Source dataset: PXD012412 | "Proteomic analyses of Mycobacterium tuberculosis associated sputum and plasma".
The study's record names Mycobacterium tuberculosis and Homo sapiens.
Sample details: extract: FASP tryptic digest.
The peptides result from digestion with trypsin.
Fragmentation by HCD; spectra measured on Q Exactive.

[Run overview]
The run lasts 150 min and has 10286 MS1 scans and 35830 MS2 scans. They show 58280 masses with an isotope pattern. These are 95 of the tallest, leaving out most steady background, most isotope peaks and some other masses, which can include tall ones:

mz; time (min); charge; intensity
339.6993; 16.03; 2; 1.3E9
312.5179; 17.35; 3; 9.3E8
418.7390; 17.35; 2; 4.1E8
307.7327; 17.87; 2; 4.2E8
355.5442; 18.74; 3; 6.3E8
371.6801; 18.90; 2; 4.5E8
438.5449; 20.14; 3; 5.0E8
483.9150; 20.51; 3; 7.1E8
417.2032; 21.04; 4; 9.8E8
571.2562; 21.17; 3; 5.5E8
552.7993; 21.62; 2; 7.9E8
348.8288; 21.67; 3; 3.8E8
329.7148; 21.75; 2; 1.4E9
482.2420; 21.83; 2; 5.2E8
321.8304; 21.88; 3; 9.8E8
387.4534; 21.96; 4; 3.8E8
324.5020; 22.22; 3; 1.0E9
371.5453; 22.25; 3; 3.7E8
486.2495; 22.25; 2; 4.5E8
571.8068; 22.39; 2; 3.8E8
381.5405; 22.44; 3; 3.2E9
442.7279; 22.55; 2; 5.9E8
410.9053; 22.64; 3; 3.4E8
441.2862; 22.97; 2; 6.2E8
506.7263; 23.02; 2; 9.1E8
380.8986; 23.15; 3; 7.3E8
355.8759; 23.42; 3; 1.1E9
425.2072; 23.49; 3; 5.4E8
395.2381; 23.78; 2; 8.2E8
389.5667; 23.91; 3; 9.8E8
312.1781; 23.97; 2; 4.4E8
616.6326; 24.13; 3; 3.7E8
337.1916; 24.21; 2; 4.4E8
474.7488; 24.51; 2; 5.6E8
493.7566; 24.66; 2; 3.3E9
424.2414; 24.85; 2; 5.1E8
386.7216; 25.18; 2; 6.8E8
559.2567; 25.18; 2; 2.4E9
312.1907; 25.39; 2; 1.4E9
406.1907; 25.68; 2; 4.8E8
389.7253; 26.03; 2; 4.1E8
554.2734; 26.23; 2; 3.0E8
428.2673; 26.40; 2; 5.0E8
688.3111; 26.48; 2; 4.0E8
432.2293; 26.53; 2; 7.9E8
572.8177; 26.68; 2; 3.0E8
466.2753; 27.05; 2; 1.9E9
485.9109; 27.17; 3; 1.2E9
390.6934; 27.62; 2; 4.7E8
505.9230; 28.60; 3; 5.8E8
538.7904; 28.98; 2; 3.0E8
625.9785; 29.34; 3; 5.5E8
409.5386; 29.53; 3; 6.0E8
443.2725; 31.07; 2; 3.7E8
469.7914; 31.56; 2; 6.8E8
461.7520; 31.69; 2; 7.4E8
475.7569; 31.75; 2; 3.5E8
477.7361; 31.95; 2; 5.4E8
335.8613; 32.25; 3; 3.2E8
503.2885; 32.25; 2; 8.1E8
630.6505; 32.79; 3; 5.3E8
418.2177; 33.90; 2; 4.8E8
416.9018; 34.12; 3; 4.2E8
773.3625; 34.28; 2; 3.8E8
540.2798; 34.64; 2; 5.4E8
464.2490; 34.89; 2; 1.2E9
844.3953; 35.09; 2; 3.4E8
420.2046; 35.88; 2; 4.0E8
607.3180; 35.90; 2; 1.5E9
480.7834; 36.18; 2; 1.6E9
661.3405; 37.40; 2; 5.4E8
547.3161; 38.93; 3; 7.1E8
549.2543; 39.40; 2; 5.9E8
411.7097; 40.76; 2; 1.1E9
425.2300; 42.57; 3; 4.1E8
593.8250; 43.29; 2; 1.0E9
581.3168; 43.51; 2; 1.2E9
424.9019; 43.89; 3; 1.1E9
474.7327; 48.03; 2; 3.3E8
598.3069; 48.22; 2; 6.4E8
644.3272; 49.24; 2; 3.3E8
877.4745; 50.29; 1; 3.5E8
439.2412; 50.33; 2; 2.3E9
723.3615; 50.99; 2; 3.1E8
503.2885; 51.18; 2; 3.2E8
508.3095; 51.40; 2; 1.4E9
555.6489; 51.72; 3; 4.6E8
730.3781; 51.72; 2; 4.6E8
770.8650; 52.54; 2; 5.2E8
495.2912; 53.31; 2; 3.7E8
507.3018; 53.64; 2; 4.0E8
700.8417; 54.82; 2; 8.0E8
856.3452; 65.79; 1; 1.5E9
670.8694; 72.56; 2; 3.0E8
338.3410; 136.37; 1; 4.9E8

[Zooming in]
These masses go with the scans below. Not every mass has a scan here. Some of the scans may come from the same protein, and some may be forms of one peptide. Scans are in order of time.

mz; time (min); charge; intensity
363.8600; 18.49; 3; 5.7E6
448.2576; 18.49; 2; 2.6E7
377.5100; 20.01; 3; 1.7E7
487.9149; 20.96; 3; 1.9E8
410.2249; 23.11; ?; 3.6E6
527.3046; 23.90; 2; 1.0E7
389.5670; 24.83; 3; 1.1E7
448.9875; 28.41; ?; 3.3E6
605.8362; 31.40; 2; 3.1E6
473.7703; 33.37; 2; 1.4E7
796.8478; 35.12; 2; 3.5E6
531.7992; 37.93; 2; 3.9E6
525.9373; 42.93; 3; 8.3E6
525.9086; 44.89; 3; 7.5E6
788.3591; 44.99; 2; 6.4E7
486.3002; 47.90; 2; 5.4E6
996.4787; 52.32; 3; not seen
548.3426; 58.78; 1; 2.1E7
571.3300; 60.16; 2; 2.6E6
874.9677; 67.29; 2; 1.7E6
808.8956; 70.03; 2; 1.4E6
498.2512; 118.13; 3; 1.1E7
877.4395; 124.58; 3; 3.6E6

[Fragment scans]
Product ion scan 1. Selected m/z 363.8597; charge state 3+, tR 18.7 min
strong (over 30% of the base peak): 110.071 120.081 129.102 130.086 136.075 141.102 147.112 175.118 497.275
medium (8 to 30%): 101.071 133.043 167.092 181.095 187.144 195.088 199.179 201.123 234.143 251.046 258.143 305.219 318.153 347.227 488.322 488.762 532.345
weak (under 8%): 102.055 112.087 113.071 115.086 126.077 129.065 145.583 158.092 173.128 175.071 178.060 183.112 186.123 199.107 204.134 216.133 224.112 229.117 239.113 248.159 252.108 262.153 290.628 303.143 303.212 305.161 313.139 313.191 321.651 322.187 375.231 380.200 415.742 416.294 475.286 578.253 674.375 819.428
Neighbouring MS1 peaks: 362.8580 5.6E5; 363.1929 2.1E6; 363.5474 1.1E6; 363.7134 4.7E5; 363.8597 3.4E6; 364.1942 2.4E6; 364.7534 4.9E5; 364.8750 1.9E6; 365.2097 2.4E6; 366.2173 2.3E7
Suggested sequence: KGH(+57.02)FDTLSK
Probability: 40%
Runners-up: K(+57.02)GHFDTLSK 20%; (+57.02)-KGHFDTLSK 10%
Too few site-determining ions to place the modification firmly.
Source protein: Protein S100-A12 (S100A12, P80511), if the peptide is right
Marked peaks (top candidate):
- 110.071: immonium H
- 120.081: immonium F
- 129.102: y1-H2O
- 130.086: y1-NH3
- 147.112: y1
- 186.123: b2
- 216.133: y2-H2O
- 234.143: y2
- 313.139: b5-NH3^2
- 321.651: b5^2
- 347.227: y3
- 380.200: b3

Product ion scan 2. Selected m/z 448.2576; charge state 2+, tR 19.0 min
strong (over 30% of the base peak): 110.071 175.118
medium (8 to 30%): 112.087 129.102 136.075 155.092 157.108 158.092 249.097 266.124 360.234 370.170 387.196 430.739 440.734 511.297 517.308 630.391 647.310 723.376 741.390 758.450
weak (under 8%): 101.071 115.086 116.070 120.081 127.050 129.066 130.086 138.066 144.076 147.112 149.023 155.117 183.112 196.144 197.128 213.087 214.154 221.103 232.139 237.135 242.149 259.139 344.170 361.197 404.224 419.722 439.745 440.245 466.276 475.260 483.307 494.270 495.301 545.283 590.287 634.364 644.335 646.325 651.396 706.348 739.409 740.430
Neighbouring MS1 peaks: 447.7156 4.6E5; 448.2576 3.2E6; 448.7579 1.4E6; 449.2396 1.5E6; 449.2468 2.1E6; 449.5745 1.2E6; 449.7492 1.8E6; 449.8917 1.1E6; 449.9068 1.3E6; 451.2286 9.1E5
Suggested sequence: HQILQTR
Probability: 99%
Source protein: Pulmonary surfactant-associated protein A1 (SFTPA1, Q8IWL2) (or a close relative)
Marked peaks:
- 101.071: immonium Q
- 110.071: immonium H
- 112.087: immonium R-NH3
- 157.108: y1-H2O
- 158.092: y1-NH3
- 175.118: y1
- 214.154: internal QI-CO
- 242.149: internal QI
- 249.097: b2-NH3
- 259.139: y2-NH3
- 266.124: b2
- 387.196: y3-NH3
- 404.224: y3
- 439.745: parent-NH3^2
- 475.260: b4-NH3
- 517.308: y4
- 630.391: y5
- 758.450: y6
Probable co-eluting peptide: RPSGIPDR, charge 2, m/z 449.25; its peaks: b5 511.297, y6 644.335, b7 723.376, y7 741.390

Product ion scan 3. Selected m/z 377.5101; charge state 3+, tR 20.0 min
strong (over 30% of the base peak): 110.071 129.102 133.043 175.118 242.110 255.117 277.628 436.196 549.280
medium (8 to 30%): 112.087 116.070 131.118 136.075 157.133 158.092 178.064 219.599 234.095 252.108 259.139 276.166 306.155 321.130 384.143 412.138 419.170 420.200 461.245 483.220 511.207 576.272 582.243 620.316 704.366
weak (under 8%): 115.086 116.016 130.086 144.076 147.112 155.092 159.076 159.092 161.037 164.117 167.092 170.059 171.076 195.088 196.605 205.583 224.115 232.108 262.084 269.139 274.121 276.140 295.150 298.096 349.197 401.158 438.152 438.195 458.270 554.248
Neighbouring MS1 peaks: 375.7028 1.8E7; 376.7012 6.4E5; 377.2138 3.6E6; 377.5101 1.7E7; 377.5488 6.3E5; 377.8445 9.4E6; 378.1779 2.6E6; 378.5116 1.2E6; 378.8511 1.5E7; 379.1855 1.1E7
Suggested sequence: GGHC(+57.02)VALC(+57.02)TR
Probability: 99%
Source protein: Bone marrow proteoglycan (PRG2, P13727)
Marked peaks:
- 110.071: immonium H
- 112.087: immonium R-NH3
- 133.043: immonium C(cam)
- 158.092: y1-NH3
- 167.092: internal GH-CO
- 175.118: y1
- 195.088: internal GH
- 224.115: a3
- 234.095: b3-H2O
- 252.108: b3
- 259.139: y2-NH3
- 262.084: internal C(+57.02)T
- 274.121: internal LC(+57.02)
- 276.166: y2
- 298.096: internal HC(+57.02)
- 384.143: a4
- 412.138: b4
- 419.170: y3-NH3
- 436.196: y3
- 511.207: b5
- 549.280: y4
- 554.248: a6
- 582.243: b6
- 620.316: y5

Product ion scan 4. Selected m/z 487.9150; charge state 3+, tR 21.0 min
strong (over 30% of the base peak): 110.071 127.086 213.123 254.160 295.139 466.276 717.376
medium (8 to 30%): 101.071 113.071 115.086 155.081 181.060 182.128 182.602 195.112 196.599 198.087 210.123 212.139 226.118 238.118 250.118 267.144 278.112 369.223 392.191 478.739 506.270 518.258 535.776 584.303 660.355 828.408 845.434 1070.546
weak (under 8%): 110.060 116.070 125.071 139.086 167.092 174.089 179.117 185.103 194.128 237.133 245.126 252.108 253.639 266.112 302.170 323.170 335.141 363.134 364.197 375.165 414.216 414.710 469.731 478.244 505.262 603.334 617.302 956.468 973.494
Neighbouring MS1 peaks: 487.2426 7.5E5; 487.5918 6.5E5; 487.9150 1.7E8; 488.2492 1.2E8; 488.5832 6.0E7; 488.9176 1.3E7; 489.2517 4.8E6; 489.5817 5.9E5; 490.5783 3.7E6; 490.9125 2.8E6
Suggested sequence: MGARTEVGPGPFSR
Probability: 60%
Source protein: Immunoglobulin superfamily DCC subclass member 4 (IGDCC4, Q8TDY8), if the peptide is right
Marked peaks:
- 196.599: y3-NH3^2
- 245.126: y2-NH3
- 253.639: y4^2
- 392.191: y3-NH3
- 469.731: b10-H2O^2
- 478.739: b10^2
- 506.270: y4
- 518.258: b11-H2O^2
- 660.355: y6
- 717.376: y7
- 956.468: b10

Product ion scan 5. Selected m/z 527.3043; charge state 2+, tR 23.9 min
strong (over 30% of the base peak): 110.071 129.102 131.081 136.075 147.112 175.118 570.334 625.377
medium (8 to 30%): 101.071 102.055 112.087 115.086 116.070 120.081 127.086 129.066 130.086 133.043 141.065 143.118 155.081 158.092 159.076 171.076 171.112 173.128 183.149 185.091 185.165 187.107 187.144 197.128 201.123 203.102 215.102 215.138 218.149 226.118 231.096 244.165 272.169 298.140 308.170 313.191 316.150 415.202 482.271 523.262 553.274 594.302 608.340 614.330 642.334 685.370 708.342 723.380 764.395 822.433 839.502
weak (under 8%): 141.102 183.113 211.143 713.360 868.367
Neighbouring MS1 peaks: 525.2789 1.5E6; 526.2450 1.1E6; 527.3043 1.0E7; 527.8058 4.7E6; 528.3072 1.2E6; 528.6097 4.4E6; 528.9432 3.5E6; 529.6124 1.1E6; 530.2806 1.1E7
Suggested sequence: VDTLPQKPR
Probability: 98%
Source protein: Uteroglobin (SCGB1A1, P11684)
Marked peaks:
- 101.071: immonium Q
- 112.087: immonium R-NH3
- 158.092: y1-NH3
- 175.118: y1
- 187.107: a2
- 215.102: b2
- 272.169: y2
- 298.140: b3-H2O
- 313.191: y5^2
- 316.150: b3
- 625.377: y5
- 839.502: y7

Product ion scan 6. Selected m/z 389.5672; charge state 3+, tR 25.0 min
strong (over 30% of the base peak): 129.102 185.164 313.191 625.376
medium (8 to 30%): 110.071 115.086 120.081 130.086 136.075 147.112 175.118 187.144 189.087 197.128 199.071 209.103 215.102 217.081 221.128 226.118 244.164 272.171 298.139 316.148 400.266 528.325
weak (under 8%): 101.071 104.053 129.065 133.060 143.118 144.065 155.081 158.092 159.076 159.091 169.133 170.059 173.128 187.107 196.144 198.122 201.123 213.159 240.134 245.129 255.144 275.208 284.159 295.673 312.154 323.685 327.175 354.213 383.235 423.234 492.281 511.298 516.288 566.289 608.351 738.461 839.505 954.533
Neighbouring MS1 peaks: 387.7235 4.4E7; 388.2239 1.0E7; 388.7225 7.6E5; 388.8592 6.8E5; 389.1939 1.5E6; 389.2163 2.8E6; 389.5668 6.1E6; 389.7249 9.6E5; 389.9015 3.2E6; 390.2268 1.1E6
Relative to scan 5, the neutral mass is about 113.09 Da heavier. The peaks in common include scan 5's y1, y2, y5, y5^2 and y7.
Suggested sequence: LVDTLPQKPR
Probability: 99%
Source protein: Uteroglobin (SCGB1A1, P11684)
Marked peaks:
- 101.071: immonium Q
- 158.092: y1-NH3
- 175.118: y1
- 185.164: a2
- 187.107: internal VD-CO
- 189.087: internal DT-CO
- 198.122: internal PQ-CO
- 199.071: internal DT-H2O
- 213.159: b2
- 215.102: internal VD
- 217.081: internal DT
- 226.118: internal PQ
- 255.144: y2-NH3
- 272.171: y2
- 298.139: internal VDT-H2O
- 313.191: y5^2
- 316.148: internal VDT
- 354.213: internal PQK
- 383.235: y3-NH3
- 400.266: y3
- 511.298: y4-NH3
- 528.325: y4
- 608.351: y5-NH3
- 625.376: y5
- 738.461: y6
- 839.505: y7
- 954.533: y8

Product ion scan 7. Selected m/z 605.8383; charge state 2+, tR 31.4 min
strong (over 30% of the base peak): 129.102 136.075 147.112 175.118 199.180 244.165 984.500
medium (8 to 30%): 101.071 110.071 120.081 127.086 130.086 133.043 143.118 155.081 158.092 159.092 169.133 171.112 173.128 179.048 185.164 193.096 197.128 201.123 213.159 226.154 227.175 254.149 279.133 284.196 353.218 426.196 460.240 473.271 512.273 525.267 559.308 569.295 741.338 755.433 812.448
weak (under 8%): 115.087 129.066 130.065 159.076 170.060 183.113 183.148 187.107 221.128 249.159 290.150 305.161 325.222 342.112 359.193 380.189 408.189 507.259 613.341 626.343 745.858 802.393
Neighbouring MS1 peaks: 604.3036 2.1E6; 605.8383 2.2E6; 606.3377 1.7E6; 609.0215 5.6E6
Suggested sequence: LLGDGPVVTDPK
Probability: 99%
Source protein: Rho GDP-dissociation inhibitor 2 (ARHGDIB, P52566)
Marked peaks:
- 129.102: y1-H2O
- 130.086: y1-NH3
- 147.112: y1
- 199.180: a2
- 226.154: y2-H2O
- 227.175: b2
- 244.165: y2
- 254.149: internal GPV
- 284.196: b3
- 353.218: internal GPVV
- 359.193: y3
- 460.240: y4
- 512.273: internal PVVTD
- 559.308: y5
- 755.433: y7
- 812.448: y8
- 984.500: y10

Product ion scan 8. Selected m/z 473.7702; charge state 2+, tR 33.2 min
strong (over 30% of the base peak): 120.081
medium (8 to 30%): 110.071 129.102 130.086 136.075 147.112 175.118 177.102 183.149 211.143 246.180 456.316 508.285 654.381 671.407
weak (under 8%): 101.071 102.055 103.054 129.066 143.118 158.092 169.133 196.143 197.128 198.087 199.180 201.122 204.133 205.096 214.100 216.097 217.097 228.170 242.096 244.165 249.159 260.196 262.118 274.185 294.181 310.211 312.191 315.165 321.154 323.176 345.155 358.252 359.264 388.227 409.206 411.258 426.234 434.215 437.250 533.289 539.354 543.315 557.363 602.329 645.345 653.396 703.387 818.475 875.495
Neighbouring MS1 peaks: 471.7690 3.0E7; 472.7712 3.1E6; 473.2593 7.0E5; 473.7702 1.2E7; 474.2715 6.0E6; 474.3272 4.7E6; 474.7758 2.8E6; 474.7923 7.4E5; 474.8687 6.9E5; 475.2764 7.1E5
Suggested sequence: QFADKIPK
Probability: 95%
Source protein: Peptidyl-prolyl cis-trans isomerase A-like 4G (PPIAL4G, P0DN37)
Marked peaks:
- 101.071: a1
- 120.081: immonium F
- 129.102: y1-H2O
- 130.086: y1-NH3
- 147.112: y1
- 244.165: y2
- 315.165: internal ADK
- 653.396: y6-H2O
- 654.381: y6-NH3
- 671.407: y6
- 818.475: y7

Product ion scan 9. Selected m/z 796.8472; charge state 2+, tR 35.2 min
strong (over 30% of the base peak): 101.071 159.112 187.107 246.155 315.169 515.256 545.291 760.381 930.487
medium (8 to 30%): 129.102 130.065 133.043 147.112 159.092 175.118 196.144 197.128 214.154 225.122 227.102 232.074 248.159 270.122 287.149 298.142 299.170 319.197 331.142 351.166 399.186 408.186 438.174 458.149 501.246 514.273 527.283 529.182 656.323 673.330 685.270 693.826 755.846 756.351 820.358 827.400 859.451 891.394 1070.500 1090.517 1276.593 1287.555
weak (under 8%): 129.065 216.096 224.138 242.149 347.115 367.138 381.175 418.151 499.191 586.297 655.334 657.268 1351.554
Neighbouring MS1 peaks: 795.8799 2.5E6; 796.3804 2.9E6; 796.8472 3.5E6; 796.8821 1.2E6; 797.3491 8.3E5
Suggested sequence: QLGC(+57.02)GWAM(+15.99)SAPGN(+0.98)AR
Probability: 98%
Source protein: Scavenger receptor cysteine-rich domain-containing protein DMBT1 (DMBT1, Q9UGM3)
Marked peaks:
- 101.071: a1
- 133.043: immonium C(cam)
- 159.092: immonium W
- 175.118: y1
- 214.154: a2
- 224.138: b2-H2O
- 225.122: b2-NH3
- 242.149: b2
- 246.155: y2
- 299.170: b3
- 331.142: internal LGC(+57.02)
- 499.191: b5-NH3
- 515.256: y5
- 586.297: y6
- 673.330: y7
- 685.270: b6-NH3
- 820.358: y8
- 827.400: y9-CH4SO
- 891.394: y9
- 1070.500: y11-CH4SO
- 1287.555: y13-CH4SO
- 1351.554: y13

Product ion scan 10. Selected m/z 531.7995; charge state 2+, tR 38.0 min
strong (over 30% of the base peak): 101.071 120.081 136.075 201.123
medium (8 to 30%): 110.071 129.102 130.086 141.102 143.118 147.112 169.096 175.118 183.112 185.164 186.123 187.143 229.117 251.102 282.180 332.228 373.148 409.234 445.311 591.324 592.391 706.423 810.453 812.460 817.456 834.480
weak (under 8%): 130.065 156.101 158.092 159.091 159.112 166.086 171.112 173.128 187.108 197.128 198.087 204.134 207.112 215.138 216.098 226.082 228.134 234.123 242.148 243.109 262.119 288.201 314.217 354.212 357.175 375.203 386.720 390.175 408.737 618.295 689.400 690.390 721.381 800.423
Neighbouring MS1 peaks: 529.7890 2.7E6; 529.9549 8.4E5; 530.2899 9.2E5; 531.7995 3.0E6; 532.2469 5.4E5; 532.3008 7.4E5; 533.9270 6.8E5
Suggested sequence: DLQNFLK(+57.02)K
Probability: 75%
Source protein: Protein S100-A9 (S100A9, P06702), if the peptide is right
Marked peaks:
- 101.071: immonium Q
- 120.081: immonium F
- 129.102: y1-H2O
- 130.086: y1-NH3
- 147.112: y1
- 201.123: a2
- 229.117: b2
- 234.123: internal NF-CO
- 242.148: internal LQ
- 243.109: internal QN
- 262.119: internal NF
- 314.217: y2-H2O
- 332.228: y2
- 357.175: b3
- 375.203: internal NFL
- 390.175: internal QNF
- 409.234: y6-NH3^2
- 445.311: y3
- 689.400: y5-NH3
- 706.423: y5
- 817.456: y6-NH3
- 834.480: y6

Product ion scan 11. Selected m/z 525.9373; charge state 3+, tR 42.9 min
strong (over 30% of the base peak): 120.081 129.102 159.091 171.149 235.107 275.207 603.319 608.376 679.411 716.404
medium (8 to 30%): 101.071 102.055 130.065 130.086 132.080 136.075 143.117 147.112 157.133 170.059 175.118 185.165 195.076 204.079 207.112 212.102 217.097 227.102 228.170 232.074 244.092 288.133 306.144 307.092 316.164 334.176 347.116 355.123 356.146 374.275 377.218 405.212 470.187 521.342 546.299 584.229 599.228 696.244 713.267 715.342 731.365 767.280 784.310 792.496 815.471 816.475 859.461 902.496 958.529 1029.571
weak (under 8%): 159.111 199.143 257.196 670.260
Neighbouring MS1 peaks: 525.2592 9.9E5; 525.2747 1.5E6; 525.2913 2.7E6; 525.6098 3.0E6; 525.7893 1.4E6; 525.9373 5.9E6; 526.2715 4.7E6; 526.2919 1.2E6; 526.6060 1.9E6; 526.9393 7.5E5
Suggested sequence: NPEENEAIASFVKK
Probability: 99%
Source protein: Pulmonary surfactant-associated protein A1 (SFTPA1, Q8IWL2) (or a close relative)
Marked peaks:
- 102.055: immonium E
- 120.081: immonium F
- 129.102: y1-H2O
- 130.086: y1-NH3
- 147.112: y1
- 195.076: b2-NH3
- 212.102: b2
- 257.196: y2-H2O
- 275.207: y2
- 288.133: internal ASF-H2O
- 306.144: internal ASF
- 356.146: internal PEE
- 374.275: y3
- 405.212: internal ASFV
- 470.187: b4
- 521.342: y4
- 584.229: b5
- 599.228: internal PEENE
- 608.376: y5
- 679.411: y6
- 696.244: b6-NH3
- 713.267: b6
- 715.342: b13^2
- 767.280: b7-NH3
- 784.310: b7
- 792.496: y7
Probable co-eluting peptide: FSVLGSGLNR, charge 2, m/z 525.29; its peaks: y1 175.118, b2 235.107, b3 334.176, y5 546.299, y6 603.319, y7 716.404, y8 815.471, y9 902.496

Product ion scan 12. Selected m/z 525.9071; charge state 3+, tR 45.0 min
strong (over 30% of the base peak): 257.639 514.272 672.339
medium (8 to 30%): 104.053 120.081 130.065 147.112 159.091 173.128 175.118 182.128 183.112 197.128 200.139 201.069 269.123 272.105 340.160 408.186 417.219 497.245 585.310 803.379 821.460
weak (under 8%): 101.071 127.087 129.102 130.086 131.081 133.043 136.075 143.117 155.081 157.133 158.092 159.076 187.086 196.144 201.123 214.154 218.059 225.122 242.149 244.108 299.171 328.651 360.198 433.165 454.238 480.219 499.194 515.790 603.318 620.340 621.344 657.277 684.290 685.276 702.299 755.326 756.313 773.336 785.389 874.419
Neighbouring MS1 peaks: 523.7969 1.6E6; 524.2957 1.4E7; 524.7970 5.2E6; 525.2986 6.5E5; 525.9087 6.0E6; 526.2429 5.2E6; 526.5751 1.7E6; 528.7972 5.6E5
Relative to scan 9, this peptide measures about 16.98 Da lighter. Shared peaks include that scan's b2, b3 and y1. Shifted by that mass: scan 9's y8 to 803.379, y9 to 874.419.
Suggested sequence: QLGC(+57.02)GWAMSAPGNAR
Probability: 99%
Source protein: Scavenger receptor cysteine-rich domain-containing protein DMBT1 (DMBT1, Q9UGM3)
Marked peaks:
- 101.071: a1
- 104.053: immonium M
- 127.087: internal PG-CO
- 131.081: internal SA-CO
- 133.043: immonium C(cam)
- 155.081: internal PG
- 158.092: y1-NH3
- 159.076: internal SA
- 159.091: immonium W
- 175.118: y1
- 214.154: a2
- 218.059: internal GC(+57.02)
- 225.122: b2-NH3
- 242.149: b2
- 244.108: internal GW
- 257.639: y5^2
- 269.123: internal PGN
- 299.171: b3
- 340.160: internal APGN
- 360.198: y3
- 417.219: y4
- 497.245: y5-NH3
- 499.194: b5-NH3
- 514.272: y5
- 585.310: y6
- 672.339: y7
- 684.290: b6-H2O
- 685.276: b6-NH3
- 702.299: b6
- 755.326: b7-H2O
- 756.313: b7-NH3
- 773.336: b7
- 803.379: y8
- 874.419: y9

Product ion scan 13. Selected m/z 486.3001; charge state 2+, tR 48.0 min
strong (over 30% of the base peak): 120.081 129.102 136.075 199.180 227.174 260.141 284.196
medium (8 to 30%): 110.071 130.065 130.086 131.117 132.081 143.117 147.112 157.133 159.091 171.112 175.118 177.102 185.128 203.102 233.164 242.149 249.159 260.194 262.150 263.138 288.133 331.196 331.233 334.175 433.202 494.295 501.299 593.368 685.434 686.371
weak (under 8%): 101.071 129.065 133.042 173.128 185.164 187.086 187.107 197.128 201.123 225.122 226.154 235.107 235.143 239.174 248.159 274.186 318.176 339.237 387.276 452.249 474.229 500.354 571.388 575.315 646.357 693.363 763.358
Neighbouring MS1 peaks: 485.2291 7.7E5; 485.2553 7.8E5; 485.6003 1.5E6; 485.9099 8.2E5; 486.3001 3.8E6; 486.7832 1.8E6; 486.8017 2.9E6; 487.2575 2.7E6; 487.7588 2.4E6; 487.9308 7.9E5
Suggested sequence: LIVALMKPS
Probability: 65%
Source protein: Annexin A5 (ANXA5, P08758), if the peptide is right
Marked peaks:
- 199.180: a2
- 203.102: y2
- 227.174: b2
- 331.196: y3
- 575.315: y5
- 646.357: y6

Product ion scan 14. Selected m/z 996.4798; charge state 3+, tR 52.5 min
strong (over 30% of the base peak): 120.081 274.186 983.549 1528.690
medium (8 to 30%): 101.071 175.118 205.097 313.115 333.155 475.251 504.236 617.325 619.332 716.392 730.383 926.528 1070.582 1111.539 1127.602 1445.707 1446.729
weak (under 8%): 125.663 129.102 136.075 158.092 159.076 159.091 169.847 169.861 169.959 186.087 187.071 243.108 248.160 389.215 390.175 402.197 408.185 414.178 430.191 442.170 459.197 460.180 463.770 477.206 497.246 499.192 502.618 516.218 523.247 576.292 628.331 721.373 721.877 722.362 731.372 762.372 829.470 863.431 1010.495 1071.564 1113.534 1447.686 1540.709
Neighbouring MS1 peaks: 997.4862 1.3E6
Suggested sequence: QLGC(+57.02)GWATSAPGN(+0.98)ARFGQGSGPIVLDDVR
Probability: 45%
Runners-up: Q(+0.98)LGC(+57.02)GWATSAPGNARFGQGSGPIVLDDVR 20%; QLGC(+57.02)GWATSAPGNARFGQ(+0.98)GSGPIVLDDVR 15%; QLGC(+57.02)GWATSAPGNARFGQGSGPIVLDDVR with an M+1 precursor 5%
The extra dalton could be deamidation or an isotope peak.
Source protein: Scavenger receptor cysteine-rich domain-containing protein DMBT1 (DMBT1, Q9UGM3)
Marked peaks (top candidate):
- 101.071: a1
- 120.081: immonium F
- 158.092: y1-NH3
- 159.076: internal SA
- 159.091: immonium W
- 175.118: y1
- 186.087: internal GQ
- 187.071: internal N(+0.98)A
- 205.097: internal FG
- 243.108: internal GQG
- 274.186: y2
- 333.155: internal FGQ
- 389.215: y3
- 390.175: internal FGQG
- 442.170: b4-NH3
- 459.197: b4
- 463.770: y8^2
- 497.246: internal PGN(+0.98)AR
- 499.192: b5-NH3
- 504.236: y4
- 516.218: b5
- 617.325: y5
- 619.332: y12-H2O^2
- 628.331: y12^2
- 716.392: y6
- 721.373: y14-H2O^2
- 721.877: y14-NH3^2
- 730.383: y14^2
- 829.470: y7
- 926.528: y8
- 983.549: y9
- 1070.582: y10
- 1127.602: y11
- 1528.690: b15

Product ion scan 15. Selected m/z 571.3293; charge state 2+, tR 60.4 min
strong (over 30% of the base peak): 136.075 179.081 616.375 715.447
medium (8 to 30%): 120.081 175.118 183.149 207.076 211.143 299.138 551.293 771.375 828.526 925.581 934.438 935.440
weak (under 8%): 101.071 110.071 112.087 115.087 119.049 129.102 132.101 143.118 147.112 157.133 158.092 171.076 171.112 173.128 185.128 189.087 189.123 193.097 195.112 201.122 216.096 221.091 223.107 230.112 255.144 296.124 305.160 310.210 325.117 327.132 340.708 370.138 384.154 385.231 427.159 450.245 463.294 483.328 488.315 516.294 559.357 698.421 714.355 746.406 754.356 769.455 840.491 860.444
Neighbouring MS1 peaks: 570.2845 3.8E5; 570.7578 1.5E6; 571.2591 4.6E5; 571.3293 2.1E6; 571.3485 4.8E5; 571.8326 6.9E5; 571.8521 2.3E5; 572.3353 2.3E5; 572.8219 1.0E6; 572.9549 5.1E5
Suggested sequence: no peptide assigned

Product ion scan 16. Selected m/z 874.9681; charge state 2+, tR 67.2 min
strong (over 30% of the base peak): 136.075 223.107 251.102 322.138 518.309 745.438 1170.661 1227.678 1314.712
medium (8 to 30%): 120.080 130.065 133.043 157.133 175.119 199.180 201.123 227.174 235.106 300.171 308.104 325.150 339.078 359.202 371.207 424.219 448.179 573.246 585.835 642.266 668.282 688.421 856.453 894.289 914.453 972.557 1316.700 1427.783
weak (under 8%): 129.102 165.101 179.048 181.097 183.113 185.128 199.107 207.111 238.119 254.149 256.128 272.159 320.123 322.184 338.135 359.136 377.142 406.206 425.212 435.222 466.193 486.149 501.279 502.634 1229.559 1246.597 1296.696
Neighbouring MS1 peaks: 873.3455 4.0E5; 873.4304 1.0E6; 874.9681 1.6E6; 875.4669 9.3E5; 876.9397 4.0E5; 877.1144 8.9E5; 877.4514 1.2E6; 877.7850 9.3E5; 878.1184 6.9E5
Suggested sequence: SYAISGPTVQGGLPVFR
Probability: 99%
Source protein: Phospholipase B-like 1 (PLBD1, Q6P4A8)
Marked peaks:
- 120.080: immonium F
- 136.075: immonium Y
- 157.133: internal AI-CO
- 175.119: y1
- 181.097: internal PT-H2O
- 183.113: internal IS-H2O
- 185.128: internal AI
- 199.107: internal PT
- 201.123: internal IS
- 207.111: internal YA-CO
- 223.107: a2
- 235.106: internal YA
- 238.119: internal GPT-H2O
- 251.102: b2
- 254.149: internal AIS-H2O
- 256.128: internal GPT
- 272.159: internal AIS
- 322.138: b3
- 322.184: y2
- 435.222: b4
- 501.279: y4-NH3
- 518.309: y4
- 585.835: y11^2
- 688.421: y6
- 745.438: y7
- 856.453: y8-NH3
- 972.557: y9
- 1170.661: y11
- 1227.678: y12
- 1296.696: y13-H2O
- 1314.712: y13
- 1427.783: y14

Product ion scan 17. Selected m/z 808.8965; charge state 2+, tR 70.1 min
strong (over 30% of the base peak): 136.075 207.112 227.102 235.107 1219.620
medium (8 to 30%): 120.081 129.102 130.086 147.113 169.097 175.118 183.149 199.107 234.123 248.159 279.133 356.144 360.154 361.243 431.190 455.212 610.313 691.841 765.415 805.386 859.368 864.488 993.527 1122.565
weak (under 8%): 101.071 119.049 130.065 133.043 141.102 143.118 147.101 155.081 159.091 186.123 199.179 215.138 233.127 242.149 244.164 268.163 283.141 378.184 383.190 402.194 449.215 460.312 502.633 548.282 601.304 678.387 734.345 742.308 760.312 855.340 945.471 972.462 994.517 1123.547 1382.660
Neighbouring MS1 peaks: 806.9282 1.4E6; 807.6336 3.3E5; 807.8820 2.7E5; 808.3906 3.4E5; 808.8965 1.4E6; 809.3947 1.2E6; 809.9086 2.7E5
Suggested sequence: SFYPEEVSSMVLTK
Probability: 99%
Source protein: Heat shock cognate 71 kDa protein (HSPA8, P11142)
Marked peaks:
- 120.081: immonium F
- 129.102: y1-H2O
- 130.086: y1-NH3
- 136.075: immonium Y
- 147.113: y1
- 199.107: internal PE-CO
- 207.112: a2
- 215.138: internal LT
- 227.102: internal PE
- 235.107: b2
- 248.159: y2
- 356.144: internal PEE
- 361.243: y3
- 455.212: internal PEEV
- 460.312: y4
- 601.304: y11-H2O^2
- 610.313: y11^2
- 678.387: y6
- 691.841: y12^2
- 765.415: y7
- 864.488: y8
- 993.527: y9
- 1122.565: y10
- 1219.620: y11

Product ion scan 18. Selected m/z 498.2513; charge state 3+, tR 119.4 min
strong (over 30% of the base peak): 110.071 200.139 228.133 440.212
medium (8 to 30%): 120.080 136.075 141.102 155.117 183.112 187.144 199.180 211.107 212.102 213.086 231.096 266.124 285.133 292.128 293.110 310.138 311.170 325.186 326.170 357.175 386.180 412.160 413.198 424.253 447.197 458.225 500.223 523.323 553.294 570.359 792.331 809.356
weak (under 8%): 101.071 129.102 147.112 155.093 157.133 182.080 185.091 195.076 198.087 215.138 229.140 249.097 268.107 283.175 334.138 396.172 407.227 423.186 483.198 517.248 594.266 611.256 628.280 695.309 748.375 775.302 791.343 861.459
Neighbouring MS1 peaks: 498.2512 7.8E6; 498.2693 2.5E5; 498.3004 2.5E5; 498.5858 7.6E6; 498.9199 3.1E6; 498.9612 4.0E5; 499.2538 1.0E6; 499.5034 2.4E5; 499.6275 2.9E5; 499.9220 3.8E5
Suggested sequence: NIETIINTFHQY
Probability: 99%
Source protein: Protein S100-A9 (S100A9, P06702)
Marked peaks:
- 101.071: immonium Q
- 110.071: immonium H
- 120.080: immonium F
- 136.075: immonium Y
- 182.080: y1
- 187.144: internal TI-CO
- 200.139: a2
- 211.107: b2-NH3
- 213.086: internal ET-H2O
- 215.138: internal TI
- 228.133: b2
- 231.096: internal ET
- 266.124: internal HQ
- 285.133: internal FH
- 292.128: y2-H2O
- 293.110: y2-NH3
- 310.138: y2
- 357.175: b3
- 386.180: internal TFH
- 396.172: y6-H2O^2
- 440.212: b4-H2O
- 447.197: y3
- 458.225: b4
- 500.223: internal NTFH
- 553.294: b5-H2O
- 594.266: y4
- 695.309: y5
- 791.343: y6-H2O
- 792.331: y6-NH3
- 809.356: y6

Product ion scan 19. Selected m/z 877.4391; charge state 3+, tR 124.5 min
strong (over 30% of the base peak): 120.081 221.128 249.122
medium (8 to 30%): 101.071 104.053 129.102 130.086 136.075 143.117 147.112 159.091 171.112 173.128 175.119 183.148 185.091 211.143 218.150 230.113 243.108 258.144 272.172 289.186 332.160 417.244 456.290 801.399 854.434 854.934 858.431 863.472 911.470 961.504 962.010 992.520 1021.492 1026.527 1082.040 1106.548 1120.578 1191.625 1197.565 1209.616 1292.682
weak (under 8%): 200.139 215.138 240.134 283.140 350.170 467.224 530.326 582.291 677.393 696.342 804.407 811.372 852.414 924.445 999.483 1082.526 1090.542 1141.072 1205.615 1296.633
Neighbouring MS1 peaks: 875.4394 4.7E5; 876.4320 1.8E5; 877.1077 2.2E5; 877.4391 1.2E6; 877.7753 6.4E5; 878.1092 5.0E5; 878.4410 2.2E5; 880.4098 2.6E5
Suggested sequence: TFTTQETITN(+0.98)AETAKEWFLQAAK
Probability: 95%
Source protein: Glucose-6-phosphate isomerase (GPI, P06744)
Marked peaks:
- 101.071: immonium Q
- 120.081: immonium F
- 129.102: y1-H2O
- 130.086: y1-NH3
- 147.112: y1
- 159.091: immonium W
- 200.139: y2-H2O
- 215.138: internal TI
- 218.150: y2
- 221.128: a2
- 230.113: internal TQ
- 240.134: internal KE-H2O
- 249.122: b2
- 258.144: internal KE
- 289.186: y3
- 332.160: b3-H2O
- 350.170: b3
- 417.244: y4
- 530.326: y5
- 677.393: y6
- 804.407: y14^2
- 811.372: b15-NH3^2
- 854.934: y15^2
- 863.472: y7
- 911.470: y16^2
- 962.010: y17^2
- 992.520: y8
- 1026.527: y18^2
- 1082.040: y19-NH3^2
- 1090.542: y19^2
- 1141.072: y20^2
- 1292.682: y11

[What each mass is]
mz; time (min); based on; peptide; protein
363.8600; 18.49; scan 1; KGH(+57.02)FDTLSK (only a guess); S100A12, if the peptide is right
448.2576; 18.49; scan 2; HQILQTR; SFTPA1 (or a close relative)
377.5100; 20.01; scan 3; GGHC(+57.02)VALC(+57.02)TR; PRG2
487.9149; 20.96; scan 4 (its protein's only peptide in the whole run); MGARTEVGPGPFSR (uncertain); IGDCC4, if the peptide is right (rests on one peptide)
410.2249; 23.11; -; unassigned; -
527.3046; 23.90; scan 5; VDTLPQKPR; SCGB1A1
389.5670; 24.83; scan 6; LVDTLPQKPR; SCGB1A1
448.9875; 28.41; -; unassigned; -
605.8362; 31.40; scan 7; LLGDGPVVTDPK; ARHGDIB
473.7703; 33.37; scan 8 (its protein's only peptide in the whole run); QFADKIPK; PPIAL4G (rests on one peptide)
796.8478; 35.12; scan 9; QLGC(+57.02)GWAM(+15.99)SAPGN(+0.98)AR; DMBT1
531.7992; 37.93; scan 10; DLQNFLK(+57.02)K (uncertain); S100A9, if the peptide is right
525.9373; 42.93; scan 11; NPEENEAIASFVKK; SFTPA1 (or a close relative)
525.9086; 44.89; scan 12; QLGC(+57.02)GWAMSAPGNAR; DMBT1
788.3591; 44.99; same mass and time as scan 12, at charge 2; QLGC(+57.02)GWAMSAPGNAR; DMBT1
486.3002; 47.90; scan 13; LIVALMKPS (uncertain); ANXA5, if the peptide is right
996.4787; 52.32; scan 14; QLGC(+57.02)GWATSAPGN(+0.98)ARFGQGSGPIVLDDVR (uncertain); DMBT1
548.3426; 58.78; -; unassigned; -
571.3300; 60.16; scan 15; unassigned; -
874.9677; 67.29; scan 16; SYAISGPTVQGGLPVFR; PLBD1
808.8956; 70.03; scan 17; SFYPEEVSSMVLTK; HSPA8
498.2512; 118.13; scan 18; NIETIINTFHQY; S100A9
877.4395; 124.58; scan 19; TFTTQETITN(+0.98)AETAKEWFLQAAK; GPI

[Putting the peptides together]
- Scans 2 and 11: 2 peptides of Pulmonary surfactant-associated protein A1 (SFTPA1, Q8IWL2). These scans cover residues 116-122 and 167-180 of its 248 residues. Each could also come from a close relative.
- Scans 5 and 6: 2 peptides of Uteroglobin (SCGB1A1, P11684). These scans cover residues 65-74 of its 91 residues.
- Scans 9, 12 and 14: 2 peptides of Scavenger receptor cysteine-rich domain-containing protein DMBT1 (DMBT1, Q9UGM3). These scans cover residues 403-431 and 1033-1047 of its 2413 residues.